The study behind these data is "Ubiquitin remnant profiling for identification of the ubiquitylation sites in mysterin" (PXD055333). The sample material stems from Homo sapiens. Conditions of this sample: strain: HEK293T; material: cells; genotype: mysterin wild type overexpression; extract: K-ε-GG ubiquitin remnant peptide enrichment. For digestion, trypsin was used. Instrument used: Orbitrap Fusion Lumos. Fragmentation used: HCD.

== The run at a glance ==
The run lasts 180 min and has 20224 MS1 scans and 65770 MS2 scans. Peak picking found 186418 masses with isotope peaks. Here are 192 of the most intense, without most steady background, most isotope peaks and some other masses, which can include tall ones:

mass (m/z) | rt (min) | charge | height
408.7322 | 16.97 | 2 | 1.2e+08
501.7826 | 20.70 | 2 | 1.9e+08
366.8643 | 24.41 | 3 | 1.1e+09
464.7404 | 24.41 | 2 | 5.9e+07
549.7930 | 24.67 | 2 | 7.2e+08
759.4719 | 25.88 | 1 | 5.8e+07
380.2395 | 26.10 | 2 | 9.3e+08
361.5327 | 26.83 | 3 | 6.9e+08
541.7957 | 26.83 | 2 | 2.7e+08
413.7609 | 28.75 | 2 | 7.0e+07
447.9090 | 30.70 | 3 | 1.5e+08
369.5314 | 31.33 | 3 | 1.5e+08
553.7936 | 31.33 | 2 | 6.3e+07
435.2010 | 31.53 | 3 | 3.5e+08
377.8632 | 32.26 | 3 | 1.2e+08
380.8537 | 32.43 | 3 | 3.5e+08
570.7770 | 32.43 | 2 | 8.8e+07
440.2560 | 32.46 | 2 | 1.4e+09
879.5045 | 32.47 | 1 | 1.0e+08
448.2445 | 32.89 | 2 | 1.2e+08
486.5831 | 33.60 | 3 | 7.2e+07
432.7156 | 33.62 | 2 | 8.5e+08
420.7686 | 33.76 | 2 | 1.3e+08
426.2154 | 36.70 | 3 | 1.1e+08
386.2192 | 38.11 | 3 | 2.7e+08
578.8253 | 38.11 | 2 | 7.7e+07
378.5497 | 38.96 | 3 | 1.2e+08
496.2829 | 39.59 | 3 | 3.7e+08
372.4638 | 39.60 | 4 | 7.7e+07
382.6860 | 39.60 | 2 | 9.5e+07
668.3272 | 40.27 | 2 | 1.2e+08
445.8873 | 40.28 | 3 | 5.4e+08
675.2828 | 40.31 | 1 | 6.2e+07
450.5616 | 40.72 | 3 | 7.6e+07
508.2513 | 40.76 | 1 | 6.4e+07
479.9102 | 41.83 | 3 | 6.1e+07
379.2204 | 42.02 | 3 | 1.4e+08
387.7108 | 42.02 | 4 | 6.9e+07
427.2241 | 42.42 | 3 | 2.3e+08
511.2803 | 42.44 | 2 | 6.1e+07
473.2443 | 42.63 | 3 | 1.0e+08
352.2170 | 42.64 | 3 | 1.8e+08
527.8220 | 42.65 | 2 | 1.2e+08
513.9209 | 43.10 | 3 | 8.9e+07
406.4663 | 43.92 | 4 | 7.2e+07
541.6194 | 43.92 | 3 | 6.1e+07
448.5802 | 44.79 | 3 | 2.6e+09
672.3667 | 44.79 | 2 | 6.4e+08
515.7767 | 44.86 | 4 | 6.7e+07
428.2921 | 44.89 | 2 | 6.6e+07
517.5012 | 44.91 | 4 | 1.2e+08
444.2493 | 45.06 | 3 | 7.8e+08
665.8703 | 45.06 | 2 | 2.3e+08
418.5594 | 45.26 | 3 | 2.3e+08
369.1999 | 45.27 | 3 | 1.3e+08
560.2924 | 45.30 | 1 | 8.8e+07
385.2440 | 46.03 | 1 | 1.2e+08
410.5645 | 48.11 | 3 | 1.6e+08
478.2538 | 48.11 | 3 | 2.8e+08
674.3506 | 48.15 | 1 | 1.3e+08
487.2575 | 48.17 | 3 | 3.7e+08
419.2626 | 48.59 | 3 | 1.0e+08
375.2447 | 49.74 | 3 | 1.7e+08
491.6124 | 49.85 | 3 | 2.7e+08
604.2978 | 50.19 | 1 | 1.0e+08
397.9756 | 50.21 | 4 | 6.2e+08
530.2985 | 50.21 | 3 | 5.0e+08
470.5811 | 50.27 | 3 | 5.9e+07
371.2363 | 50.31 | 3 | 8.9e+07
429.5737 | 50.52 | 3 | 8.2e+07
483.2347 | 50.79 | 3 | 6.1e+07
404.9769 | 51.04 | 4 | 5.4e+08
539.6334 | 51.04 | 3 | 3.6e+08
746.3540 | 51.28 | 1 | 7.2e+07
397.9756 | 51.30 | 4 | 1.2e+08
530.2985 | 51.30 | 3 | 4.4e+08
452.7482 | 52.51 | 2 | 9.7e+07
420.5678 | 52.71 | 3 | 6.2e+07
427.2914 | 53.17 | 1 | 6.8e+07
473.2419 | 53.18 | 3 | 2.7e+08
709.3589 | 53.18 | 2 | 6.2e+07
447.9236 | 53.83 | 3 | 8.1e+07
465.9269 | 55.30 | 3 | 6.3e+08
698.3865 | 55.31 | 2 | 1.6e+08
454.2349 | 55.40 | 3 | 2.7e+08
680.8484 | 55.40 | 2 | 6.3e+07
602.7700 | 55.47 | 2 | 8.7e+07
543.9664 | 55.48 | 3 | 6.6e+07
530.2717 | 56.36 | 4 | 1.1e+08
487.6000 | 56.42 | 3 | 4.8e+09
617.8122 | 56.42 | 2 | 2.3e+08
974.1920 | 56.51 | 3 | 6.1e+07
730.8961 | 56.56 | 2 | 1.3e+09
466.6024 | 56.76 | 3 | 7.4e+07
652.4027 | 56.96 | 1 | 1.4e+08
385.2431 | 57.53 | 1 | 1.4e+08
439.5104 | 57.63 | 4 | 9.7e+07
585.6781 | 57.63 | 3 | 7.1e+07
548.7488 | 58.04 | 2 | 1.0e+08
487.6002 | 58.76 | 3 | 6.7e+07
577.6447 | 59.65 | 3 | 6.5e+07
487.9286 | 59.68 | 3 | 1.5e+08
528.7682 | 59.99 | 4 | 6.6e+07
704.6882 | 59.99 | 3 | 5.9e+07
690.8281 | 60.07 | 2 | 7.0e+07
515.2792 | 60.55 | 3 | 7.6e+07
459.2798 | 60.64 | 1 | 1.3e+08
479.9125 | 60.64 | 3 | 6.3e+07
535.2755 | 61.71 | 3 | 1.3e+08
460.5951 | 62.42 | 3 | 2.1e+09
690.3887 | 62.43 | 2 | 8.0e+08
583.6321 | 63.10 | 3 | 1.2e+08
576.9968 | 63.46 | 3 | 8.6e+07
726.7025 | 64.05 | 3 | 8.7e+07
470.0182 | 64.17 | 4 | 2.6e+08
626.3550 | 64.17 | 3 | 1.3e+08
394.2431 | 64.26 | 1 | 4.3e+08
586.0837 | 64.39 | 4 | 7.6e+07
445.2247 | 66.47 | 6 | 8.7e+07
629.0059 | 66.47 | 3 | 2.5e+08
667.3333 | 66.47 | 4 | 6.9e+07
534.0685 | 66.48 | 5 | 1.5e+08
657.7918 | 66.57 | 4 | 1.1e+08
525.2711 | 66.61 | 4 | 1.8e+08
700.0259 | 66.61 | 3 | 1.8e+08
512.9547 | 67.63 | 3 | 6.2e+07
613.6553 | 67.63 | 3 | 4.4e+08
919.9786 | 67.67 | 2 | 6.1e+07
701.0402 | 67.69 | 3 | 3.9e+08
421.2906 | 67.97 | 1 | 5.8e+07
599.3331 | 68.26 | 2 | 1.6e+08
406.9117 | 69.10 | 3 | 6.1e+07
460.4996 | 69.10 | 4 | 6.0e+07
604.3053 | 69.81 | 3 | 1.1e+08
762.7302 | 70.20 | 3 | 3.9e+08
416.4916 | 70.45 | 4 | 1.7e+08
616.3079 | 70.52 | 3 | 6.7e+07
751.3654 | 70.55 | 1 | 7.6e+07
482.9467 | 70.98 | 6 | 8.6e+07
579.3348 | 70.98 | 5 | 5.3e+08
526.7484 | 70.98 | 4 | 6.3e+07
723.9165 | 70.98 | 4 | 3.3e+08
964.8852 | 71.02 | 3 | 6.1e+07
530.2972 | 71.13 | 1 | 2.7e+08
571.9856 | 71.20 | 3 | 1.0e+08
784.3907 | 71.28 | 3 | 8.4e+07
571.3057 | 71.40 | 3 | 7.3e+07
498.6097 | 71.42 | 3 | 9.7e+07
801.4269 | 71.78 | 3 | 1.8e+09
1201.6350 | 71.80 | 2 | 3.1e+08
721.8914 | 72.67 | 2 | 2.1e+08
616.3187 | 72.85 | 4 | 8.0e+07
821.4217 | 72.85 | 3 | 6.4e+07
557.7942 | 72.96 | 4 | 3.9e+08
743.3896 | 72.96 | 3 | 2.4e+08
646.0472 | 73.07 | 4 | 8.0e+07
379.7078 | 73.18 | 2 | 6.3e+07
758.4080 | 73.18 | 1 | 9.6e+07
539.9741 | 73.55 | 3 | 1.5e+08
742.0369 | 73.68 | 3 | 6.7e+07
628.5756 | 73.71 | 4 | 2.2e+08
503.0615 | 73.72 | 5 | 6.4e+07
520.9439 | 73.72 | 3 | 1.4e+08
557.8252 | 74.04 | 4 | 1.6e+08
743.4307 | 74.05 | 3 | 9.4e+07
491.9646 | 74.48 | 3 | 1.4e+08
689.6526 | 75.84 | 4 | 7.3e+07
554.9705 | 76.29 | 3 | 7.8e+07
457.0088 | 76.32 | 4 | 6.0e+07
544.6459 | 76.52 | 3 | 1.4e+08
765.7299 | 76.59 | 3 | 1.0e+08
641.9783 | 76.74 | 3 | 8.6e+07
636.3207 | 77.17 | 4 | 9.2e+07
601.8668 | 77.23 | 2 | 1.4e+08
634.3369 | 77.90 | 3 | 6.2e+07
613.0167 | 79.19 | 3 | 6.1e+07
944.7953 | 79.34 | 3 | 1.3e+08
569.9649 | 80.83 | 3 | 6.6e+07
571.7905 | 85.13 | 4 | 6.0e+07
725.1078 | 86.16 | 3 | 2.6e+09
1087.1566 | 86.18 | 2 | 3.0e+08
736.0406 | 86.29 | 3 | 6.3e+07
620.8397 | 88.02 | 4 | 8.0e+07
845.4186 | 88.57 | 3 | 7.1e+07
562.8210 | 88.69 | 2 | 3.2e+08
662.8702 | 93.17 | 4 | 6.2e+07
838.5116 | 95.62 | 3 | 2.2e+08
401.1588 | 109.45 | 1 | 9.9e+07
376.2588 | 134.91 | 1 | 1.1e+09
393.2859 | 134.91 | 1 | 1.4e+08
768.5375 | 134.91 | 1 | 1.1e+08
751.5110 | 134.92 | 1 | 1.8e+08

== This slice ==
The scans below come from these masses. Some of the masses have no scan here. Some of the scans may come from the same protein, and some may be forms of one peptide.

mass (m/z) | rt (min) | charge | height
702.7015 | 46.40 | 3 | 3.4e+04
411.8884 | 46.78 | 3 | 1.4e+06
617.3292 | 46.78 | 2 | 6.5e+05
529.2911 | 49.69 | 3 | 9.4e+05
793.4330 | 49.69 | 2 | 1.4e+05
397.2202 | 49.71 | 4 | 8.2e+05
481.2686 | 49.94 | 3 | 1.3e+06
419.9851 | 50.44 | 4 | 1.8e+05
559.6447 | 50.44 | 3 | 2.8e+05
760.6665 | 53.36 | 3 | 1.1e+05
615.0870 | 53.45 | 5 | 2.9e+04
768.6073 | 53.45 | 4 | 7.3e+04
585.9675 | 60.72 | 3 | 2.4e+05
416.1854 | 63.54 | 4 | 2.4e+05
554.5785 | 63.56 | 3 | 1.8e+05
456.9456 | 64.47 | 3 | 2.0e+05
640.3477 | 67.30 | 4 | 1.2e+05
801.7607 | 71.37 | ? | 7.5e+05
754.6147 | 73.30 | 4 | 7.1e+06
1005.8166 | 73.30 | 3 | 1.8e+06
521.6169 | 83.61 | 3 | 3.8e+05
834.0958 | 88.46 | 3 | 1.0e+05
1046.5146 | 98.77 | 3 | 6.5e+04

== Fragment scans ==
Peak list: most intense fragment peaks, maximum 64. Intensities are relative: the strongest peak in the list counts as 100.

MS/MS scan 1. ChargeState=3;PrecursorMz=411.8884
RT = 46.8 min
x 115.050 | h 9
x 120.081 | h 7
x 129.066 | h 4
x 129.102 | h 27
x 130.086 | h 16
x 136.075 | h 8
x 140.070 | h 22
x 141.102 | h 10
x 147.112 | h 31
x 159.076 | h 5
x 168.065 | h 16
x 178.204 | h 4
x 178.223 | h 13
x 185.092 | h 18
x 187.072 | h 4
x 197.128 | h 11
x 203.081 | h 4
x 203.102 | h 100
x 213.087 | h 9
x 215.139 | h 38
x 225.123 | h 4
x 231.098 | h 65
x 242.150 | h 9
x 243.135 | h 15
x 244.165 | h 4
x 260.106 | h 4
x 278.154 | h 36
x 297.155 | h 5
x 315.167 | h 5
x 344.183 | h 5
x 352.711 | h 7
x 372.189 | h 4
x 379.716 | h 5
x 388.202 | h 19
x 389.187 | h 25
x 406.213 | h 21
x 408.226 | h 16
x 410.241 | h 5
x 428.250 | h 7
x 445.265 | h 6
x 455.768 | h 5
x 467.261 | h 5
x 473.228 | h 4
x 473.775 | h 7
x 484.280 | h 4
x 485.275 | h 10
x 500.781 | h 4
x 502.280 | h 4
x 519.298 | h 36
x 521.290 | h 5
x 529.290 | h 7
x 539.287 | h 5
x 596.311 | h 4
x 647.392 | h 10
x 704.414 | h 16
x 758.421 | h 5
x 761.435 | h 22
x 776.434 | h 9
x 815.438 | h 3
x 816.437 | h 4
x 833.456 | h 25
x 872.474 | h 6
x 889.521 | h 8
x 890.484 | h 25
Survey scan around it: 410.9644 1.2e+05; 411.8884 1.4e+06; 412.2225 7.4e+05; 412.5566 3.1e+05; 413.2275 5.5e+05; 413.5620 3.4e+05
Ions assigned:
129.102  y1-18
130.086  y1-17
147.112  y1
203.102  a2
213.087  b2-18
215.139  internal EI-28
225.123  internal EI-18
231.098  b2
242.150  internal LQ
243.135  internal EI
260.106  internal QM
278.154  y2
344.183  b3
372.189  internal EK[GG]
388.202  y3-18
389.187  y3-17
406.213  y3
467.261  internal IEK[GG]-18
473.228  b4
485.275  internal IEK[GG]
502.280  y7(2+)
519.298  y4
761.435  y5
872.474  y6-18
890.484  y6
Best match: TEIEK[GG]LQMK
Assignment confidence: near certain
Source protein: Proteasome subunit alpha type-3 (PSMA3, P25788)

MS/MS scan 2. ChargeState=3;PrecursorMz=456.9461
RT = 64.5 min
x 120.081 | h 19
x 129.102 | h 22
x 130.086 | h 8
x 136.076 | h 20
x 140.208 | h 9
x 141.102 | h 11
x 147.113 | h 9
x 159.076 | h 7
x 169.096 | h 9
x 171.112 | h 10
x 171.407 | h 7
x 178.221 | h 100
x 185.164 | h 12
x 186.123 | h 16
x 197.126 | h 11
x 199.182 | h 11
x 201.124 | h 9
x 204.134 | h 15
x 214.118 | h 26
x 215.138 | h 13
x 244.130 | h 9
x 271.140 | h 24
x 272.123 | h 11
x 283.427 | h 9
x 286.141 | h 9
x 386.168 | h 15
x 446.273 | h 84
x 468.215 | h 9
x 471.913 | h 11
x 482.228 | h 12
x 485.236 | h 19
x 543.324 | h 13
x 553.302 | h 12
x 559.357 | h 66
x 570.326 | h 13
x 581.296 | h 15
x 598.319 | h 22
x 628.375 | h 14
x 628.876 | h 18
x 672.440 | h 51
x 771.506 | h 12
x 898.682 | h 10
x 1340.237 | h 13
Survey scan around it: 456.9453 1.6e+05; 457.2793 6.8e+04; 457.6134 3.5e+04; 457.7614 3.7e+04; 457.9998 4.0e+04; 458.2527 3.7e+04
Ions assigned:
129.102  y1-18
130.086  y1-17
147.113  y1
186.123  a2
204.134  y2
214.118  b2
271.140  internal NVG
272.123  internal VGD
286.141  internal GDI
386.168  internal NVGD
446.273  y3
485.236  b5
559.357  y4
570.326  a6
581.296  b6-17
598.319  b6
672.440  y5
771.506  y6
Best match: VNVGDIVIIK[GG]GK
Assignment confidence: near certain
Source protein: Isoform 3 of Phospholipid-transporting ATPase IA (ATP8A1, Q9Y2Q0-3)

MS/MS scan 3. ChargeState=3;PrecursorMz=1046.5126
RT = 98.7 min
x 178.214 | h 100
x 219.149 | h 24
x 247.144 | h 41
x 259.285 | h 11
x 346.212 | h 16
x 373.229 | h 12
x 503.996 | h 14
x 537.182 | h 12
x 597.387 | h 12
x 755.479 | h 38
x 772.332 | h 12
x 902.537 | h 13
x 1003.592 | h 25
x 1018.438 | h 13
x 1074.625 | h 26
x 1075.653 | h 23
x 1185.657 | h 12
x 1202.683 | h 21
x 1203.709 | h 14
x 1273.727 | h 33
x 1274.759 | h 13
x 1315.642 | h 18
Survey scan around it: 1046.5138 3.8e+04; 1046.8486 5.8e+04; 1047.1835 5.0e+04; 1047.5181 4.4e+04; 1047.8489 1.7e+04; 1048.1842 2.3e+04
Ions assigned:
219.149  a2
247.144  b2
346.212  b3
537.182  internal YEED
755.479  y6
902.537  y7
1003.592  y8
1074.625  y9
1185.657  y10-17
1202.683  y10
1273.727  y11
Best match: FVVYEEDMFSDQNFLAQATFPVK[GG]GLK
Assignment confidence: very likely
Source protein: 1-phosphatidylinositol 4,5-bisphosphate phosphodiesterase gamma-1 (PLCG1, P19174)

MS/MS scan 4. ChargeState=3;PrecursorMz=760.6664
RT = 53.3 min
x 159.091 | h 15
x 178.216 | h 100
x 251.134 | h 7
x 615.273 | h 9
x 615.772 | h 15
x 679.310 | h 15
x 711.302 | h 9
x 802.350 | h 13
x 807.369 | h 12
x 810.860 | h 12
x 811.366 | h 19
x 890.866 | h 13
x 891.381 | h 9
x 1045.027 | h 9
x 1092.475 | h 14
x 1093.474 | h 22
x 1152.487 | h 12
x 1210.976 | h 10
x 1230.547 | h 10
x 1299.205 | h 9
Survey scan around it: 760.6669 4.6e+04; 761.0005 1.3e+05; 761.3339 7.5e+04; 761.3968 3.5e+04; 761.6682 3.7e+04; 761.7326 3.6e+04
Ions assigned:
159.091  imm. W
679.310  y7
802.350  y14-17(2+)
807.369  y8
810.860  y14(2+)
811.366  y14(2+)+i
1152.487  y11
Best match: IAWEC[Carbamidomethyl]PEK[GG]NC[Carbamidomethyl]AQGEGSMAK
Assignment confidence: very likely
Source protein: (E3-independent) E2 ubiquitin-conjugating enzyme (UBE2O, Q9C0C9)

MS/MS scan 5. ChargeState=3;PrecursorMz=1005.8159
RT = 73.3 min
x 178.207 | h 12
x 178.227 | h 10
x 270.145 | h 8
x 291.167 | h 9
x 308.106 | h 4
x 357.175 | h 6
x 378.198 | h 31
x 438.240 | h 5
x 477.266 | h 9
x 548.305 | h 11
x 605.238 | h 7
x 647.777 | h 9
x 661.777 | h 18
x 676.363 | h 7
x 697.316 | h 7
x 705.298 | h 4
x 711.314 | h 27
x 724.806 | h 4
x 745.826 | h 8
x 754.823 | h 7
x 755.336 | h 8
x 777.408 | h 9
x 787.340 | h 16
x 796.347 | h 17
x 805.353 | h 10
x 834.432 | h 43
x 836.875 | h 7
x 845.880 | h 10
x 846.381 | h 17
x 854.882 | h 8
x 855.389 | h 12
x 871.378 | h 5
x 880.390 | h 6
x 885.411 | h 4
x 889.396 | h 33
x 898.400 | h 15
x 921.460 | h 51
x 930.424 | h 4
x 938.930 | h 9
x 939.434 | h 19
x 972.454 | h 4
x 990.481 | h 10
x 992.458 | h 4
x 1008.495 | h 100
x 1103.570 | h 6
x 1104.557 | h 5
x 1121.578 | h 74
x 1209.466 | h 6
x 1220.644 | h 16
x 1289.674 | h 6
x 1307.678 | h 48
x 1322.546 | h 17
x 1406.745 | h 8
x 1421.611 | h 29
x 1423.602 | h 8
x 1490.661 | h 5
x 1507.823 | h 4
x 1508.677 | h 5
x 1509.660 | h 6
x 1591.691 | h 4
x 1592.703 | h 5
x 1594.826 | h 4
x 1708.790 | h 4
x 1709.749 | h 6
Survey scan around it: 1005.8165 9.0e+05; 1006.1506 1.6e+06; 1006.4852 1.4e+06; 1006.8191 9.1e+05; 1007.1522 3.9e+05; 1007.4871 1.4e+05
Ions assigned:
291.167  y3
308.106  b2
378.198  y4
477.266  y5
548.305  y6
605.238  b8(2+)
661.777  b9(2+)
676.363  y7
711.314  b10(2+)
745.826  b11-18(2+)
754.823  b11(2+)
777.408  y8
796.347  b12-18(2+)
805.353  b12(2+)
834.432  y9
845.880  b13-18(2+)
846.381  b13-17(2+)
854.882  b13(2+)
855.389  b13(2+)+i
889.396  b14-18(2+)
898.400  b14(2+)
921.460  y10
938.930  b15-18(2+)
939.434  b15-17(2+)
990.481  y11-18
1008.495  y11
1103.570  y12-18
1104.557  y12-17
1121.578  y12
1209.466  b8
1220.644  y13
1289.674  y14-18
1307.678  y14
1322.546  b9
1406.745  y15
1421.611  b10
1591.691  b12-18
1592.703  b12-18+i
1594.826  y17
Best match: FC[Carbamidomethyl]K[GG]YEHDDIVSTVSVLSSGTQAVSGSK
Assignment confidence: near certain
Source protein: Methylosome protein WDR77 (WDR77, Q9BQA1)

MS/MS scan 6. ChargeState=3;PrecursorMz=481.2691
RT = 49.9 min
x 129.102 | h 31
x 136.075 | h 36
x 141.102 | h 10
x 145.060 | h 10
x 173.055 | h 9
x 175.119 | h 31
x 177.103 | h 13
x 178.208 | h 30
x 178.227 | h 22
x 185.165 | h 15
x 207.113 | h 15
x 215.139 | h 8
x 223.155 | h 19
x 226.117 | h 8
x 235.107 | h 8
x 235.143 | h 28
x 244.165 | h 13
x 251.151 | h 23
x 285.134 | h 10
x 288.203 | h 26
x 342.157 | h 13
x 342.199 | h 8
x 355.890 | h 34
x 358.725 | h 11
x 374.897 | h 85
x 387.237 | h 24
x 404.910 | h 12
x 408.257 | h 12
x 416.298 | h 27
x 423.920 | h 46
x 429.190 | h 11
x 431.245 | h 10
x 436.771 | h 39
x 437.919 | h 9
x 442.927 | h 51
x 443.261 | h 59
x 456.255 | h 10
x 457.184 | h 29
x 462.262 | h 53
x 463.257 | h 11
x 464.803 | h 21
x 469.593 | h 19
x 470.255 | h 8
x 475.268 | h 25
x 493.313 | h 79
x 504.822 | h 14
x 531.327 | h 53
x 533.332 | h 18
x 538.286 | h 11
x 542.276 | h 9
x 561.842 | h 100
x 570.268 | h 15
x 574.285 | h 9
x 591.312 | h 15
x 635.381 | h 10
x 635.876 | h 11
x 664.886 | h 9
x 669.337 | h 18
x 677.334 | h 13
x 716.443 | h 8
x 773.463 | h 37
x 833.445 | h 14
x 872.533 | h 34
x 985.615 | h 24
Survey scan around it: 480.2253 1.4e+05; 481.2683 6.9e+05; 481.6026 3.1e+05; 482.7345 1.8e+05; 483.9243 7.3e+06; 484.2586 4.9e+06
Ions assigned: -
Best match: no peptide assigned

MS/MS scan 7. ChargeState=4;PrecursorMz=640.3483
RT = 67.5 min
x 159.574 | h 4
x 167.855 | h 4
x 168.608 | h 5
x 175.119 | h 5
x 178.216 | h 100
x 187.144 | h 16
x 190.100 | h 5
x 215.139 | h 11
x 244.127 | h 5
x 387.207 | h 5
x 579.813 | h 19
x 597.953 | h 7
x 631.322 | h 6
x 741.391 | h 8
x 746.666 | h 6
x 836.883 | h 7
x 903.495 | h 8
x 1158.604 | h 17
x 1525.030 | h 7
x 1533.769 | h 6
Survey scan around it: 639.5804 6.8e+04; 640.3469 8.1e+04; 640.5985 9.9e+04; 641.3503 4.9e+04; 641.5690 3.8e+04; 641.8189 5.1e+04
Ions assigned: -
Best match: unassigned

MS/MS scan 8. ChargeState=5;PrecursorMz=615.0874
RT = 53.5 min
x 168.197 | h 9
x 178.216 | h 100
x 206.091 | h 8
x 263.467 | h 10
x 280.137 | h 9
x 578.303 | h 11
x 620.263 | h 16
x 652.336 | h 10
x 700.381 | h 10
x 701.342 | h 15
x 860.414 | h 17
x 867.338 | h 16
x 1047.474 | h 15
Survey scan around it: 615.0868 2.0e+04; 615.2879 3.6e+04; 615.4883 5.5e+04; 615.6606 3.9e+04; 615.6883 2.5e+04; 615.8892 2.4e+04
Ions assigned:
280.137  b3
578.303  b6
620.263  y5
701.342  b14(2+)
867.338  y7
Best match: AHAAQVTC[Carbamidomethyl]VAASPHK[GG]DSVFLSC[Carbamidomethyl]SEDNR
Assignment confidence: toss-up
Source protein: Methylosome protein WDR77 (WDR77, Q9BQA1), if the peptide is right

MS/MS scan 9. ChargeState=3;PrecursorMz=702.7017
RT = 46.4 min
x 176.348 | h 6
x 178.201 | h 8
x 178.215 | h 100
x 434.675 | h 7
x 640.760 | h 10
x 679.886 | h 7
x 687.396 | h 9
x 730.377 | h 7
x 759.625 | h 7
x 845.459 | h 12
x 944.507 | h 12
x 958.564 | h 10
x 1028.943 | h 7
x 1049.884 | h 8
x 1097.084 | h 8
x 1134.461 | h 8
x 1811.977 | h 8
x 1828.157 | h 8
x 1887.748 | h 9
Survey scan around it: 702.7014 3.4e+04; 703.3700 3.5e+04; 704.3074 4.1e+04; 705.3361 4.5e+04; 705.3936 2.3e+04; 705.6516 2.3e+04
Ions assigned:
687.396  y6
730.377  y13(2+)
845.459  y8
944.507  y16(2+)
Best match: FASK[GG]VNQC[Carbamidomethyl]VIGTAQANRK
Assignment confidence: toss-up
Source protein: Kinesin-like protein KIFC1 (KIFC1, Q9BW19), if the peptide is right

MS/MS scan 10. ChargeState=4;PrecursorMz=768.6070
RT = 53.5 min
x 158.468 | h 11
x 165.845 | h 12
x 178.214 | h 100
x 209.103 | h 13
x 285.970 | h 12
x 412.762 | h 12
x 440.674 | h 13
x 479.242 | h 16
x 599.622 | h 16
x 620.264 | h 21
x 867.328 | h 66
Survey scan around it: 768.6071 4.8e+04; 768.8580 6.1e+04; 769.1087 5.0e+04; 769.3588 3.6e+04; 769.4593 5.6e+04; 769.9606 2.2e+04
Ions assigned:
209.103  b2
479.242  b5
620.264  y5
867.328  y7
Best match: AHAAQVTC[Carbamidomethyl]VAASPHK[GG]DSVFLSC[Carbamidomethyl]SEDNR
Assignment confidence: toss-up
Source protein: Methylosome protein WDR77 (WDR77, Q9BQA1), if the peptide is right

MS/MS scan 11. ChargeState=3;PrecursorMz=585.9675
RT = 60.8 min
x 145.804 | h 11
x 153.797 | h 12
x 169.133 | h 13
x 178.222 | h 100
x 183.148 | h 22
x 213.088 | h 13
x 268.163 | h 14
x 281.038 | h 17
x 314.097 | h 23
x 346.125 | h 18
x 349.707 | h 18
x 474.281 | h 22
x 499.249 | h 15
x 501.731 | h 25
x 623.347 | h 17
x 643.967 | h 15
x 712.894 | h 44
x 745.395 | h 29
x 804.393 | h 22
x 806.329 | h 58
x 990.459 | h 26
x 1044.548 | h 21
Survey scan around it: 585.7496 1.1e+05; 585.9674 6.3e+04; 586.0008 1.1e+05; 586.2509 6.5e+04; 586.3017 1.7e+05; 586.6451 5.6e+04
Ions assigned:
314.097  b3-18
349.707  y5-17(2+)
474.281  y3
712.894  y12(2+)
1044.548  y8
Best match: DSEPLGIEEAQIGK[GG]R
Assignment confidence: toss-up
Source protein: DNA-directed RNA polymerase I subunit RPA1 (POLR1A, O95602), if the peptide is right

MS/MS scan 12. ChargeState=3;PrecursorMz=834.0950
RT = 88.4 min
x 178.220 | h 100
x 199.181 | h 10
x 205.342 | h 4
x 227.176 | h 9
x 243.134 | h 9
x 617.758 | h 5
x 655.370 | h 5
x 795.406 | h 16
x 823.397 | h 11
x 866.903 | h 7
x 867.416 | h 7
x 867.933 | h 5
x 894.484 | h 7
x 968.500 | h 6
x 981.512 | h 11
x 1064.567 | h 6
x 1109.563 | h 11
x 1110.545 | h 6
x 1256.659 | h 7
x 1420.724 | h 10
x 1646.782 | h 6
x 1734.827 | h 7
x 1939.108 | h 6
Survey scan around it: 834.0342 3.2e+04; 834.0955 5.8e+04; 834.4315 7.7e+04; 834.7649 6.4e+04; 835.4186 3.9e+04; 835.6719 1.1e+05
Ions assigned:
199.181  a2
227.176  b2
655.370  b6
795.406  y6
823.397  y13(2+)
866.903  y14(2+)
894.484  y7
981.512  y8
1109.563  y9
1256.659  y10
Best match: ILELEGISPEYFQSVSFSGK[GG]R
Assignment confidence: very likely
Source protein: MAP3K12-binding inhibitory protein 1 (MBIP, Q9NS73)

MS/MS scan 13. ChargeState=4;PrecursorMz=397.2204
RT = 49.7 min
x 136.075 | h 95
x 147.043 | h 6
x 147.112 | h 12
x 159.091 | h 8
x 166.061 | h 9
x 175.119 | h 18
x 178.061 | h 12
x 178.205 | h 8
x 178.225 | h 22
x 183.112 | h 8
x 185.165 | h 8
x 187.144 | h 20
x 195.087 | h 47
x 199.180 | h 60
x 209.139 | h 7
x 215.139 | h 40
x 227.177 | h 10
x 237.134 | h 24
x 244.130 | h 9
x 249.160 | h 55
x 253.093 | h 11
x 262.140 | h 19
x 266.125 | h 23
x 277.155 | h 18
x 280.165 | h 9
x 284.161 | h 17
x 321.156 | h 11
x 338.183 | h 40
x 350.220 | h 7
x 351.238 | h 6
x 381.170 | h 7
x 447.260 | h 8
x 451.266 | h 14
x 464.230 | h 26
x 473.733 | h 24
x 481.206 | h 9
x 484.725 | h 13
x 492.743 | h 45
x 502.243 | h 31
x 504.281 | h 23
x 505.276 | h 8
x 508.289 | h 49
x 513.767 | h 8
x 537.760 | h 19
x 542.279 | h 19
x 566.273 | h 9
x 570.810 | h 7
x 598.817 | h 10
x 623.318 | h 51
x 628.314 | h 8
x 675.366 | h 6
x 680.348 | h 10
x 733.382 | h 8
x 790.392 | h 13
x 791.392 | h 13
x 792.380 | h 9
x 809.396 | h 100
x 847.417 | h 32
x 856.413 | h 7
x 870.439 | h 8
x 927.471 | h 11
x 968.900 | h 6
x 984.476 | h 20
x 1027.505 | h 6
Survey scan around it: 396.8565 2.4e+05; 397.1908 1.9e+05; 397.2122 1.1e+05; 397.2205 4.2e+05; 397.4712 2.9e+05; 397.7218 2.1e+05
Ions assigned:
136.075  imm. Y
147.112  y1
199.180  a2
227.177  b2
244.130  y2-18
262.140  y2
350.220  internal IVH
481.206  internal VHDE
492.743  y7(2+)
504.281  y3
542.279  y8(2+)
598.817  y9(2+)
680.348  y10(2+)
847.417  y6
984.476  y7
Best match: IIYIVHDEVK[GG]DK
Assignment confidence: near certain
Source protein: Proteasome subunit alpha type-3 (PSMA3, P25788)

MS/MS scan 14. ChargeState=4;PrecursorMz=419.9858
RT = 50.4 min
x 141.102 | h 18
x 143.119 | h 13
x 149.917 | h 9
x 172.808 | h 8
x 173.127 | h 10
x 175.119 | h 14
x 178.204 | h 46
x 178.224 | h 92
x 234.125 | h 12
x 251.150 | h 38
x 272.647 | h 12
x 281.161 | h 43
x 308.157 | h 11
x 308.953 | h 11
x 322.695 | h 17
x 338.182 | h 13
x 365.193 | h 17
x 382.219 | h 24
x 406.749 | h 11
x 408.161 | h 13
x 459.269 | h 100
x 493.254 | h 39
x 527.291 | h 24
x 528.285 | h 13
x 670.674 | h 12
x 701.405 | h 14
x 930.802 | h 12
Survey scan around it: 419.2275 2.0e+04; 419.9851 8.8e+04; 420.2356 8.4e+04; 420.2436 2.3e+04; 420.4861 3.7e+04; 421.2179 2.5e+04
Ions assigned:
175.119  y1
251.150  b2
365.193  b3
459.269  y4
493.254  b4
527.291  y8-18(2+)
701.405  y5
Best match: LHNQLQELK[GG]GNIR
Assignment confidence: near certain
Source protein: Kinesin-like protein KIFC1 (KIFC1, Q9BW19)

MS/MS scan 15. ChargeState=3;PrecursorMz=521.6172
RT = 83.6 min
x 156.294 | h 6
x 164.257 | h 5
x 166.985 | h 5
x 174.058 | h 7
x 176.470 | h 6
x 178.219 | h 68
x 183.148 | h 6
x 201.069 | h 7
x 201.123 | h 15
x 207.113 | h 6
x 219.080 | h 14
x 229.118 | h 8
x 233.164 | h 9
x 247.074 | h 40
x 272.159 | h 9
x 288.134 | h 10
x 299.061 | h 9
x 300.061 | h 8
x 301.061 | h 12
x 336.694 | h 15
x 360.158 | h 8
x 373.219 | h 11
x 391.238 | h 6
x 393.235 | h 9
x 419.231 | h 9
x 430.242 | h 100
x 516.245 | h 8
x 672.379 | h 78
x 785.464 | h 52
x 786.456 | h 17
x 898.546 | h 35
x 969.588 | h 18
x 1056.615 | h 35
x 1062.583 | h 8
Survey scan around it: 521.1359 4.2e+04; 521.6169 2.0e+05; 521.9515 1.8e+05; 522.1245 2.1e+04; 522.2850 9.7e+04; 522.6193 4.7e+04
Ions assigned:
201.123  internal DL-28
207.113  y4-17(2+)
219.080  a2
229.118  internal DL
247.074  b2
272.159  internal SAL
336.694  y5(2+)
360.158  b3
373.219  y3
393.235  y6(2+)
419.231  internal LFSA
430.242  y4
672.379  y5
785.464  y6
898.546  y7
969.588  y8
1056.615  y9
Best match: MDLFSALIK[GG]GPTR
Assignment confidence: near certain
Source protein: (E3-independent) E2 ubiquitin-conjugating enzyme (UBE2O, Q9C0C9)

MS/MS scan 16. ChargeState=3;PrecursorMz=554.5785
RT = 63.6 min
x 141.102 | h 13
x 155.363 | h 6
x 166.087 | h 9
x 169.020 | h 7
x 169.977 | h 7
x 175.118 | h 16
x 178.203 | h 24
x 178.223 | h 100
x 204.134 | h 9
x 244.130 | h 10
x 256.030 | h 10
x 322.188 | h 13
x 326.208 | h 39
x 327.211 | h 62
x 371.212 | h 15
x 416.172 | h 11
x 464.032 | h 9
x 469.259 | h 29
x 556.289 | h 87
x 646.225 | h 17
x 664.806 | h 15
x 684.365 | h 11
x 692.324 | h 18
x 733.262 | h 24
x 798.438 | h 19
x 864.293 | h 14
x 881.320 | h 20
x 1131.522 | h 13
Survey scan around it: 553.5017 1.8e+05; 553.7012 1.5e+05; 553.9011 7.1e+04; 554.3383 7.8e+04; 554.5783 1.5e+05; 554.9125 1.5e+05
Ions assigned:
175.118  y1
322.188  y2
416.172  b3
469.259  y3
556.289  y4
646.225  b5
733.262  b6
798.438  y5
864.293  b7
1131.522  y8
Best match: MFHDDSMK[GG]SFFR
Assignment confidence: near certain
Source protein: Chromatin assembly factor 1 subunit B (CHAF1B, Q13112)

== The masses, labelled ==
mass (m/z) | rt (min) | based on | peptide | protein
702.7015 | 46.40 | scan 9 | FASK[GG]VNQC[Carbamidomethyl]VIGTAQANRK (uncertain) | KIFC1, if the peptide is right
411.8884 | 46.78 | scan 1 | TEIEK[GG]LQMK | PSMA3
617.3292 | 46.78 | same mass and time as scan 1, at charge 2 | TEIEK[GG]LQMK | PSMA3
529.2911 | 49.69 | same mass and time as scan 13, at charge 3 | IIYIVHDEVK[GG]DK | PSMA3
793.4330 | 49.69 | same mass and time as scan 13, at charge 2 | IIYIVHDEVK[GG]DK | PSMA3
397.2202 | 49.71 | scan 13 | IIYIVHDEVK[GG]DK | PSMA3
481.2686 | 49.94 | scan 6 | unknown | -
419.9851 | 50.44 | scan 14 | LHNQLQELK[GG]GNIR | KIFC1
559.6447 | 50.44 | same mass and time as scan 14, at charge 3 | LHNQLQELK[GG]GNIR | KIFC1
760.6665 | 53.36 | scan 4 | IAWEC[Carbamidomethyl]PEK[GG]NC[Carbamidomethyl]AQGEGSMAK | UBE2O
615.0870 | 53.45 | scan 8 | AHAAQVTC[Carbamidomethyl]VAASPHK[GG]DSVFLSC[Carbamidomethyl]SEDNR (uncertain) | WDR77, if the peptide is right
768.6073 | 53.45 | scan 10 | AHAAQVTC[Carbamidomethyl]VAASPHK[GG]DSVFLSC[Carbamidomethyl]SEDNR (uncertain) | WDR77, if the peptide is right
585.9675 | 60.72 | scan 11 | DSEPLGIEEAQIGK[GG]R (uncertain) | POLR1A, if the peptide is right
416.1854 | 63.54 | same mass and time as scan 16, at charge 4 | MFHDDSMK[GG]SFFR | CHAF1B
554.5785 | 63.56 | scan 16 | MFHDDSMK[GG]SFFR | CHAF1B
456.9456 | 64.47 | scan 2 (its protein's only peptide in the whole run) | VNVGDIVIIK[GG]GK | ATP8A1 (rests on one peptide)
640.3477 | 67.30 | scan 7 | unknown | -
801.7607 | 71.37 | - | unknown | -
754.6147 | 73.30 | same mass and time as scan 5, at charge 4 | FC[Carbamidomethyl]K[GG]YEHDDIVSTVSVLSSGTQAVSGSK | WDR77
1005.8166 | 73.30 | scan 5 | FC[Carbamidomethyl]K[GG]YEHDDIVSTVSVLSSGTQAVSGSK | WDR77
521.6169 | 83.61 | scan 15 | MDLFSALIK[GG]GPTR | UBE2O
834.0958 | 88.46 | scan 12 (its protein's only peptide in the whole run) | ILELEGISPEYFQSVSFSGK[GG]R | MBIP (rests on one peptide)
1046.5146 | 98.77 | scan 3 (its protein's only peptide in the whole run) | FVVYEEDMFSDQNFLAQATFPVK[GG]GLK | PLCG1 (rests on one peptide)

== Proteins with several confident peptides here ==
- Scans 1 and 13: 2 peptides of Proteasome subunit alpha type-3 (PSMA3, P25788). These scans cover residues 175-183 and 197-208 of its 255 residues.
- Scans 4 and 15: 2 peptides of (E3-independent) E2 ubiquitin-conjugating enzyme (UBE2O, Q9C0C9). These scans cover residues 366-384 and 982-994 of its 1292 residues.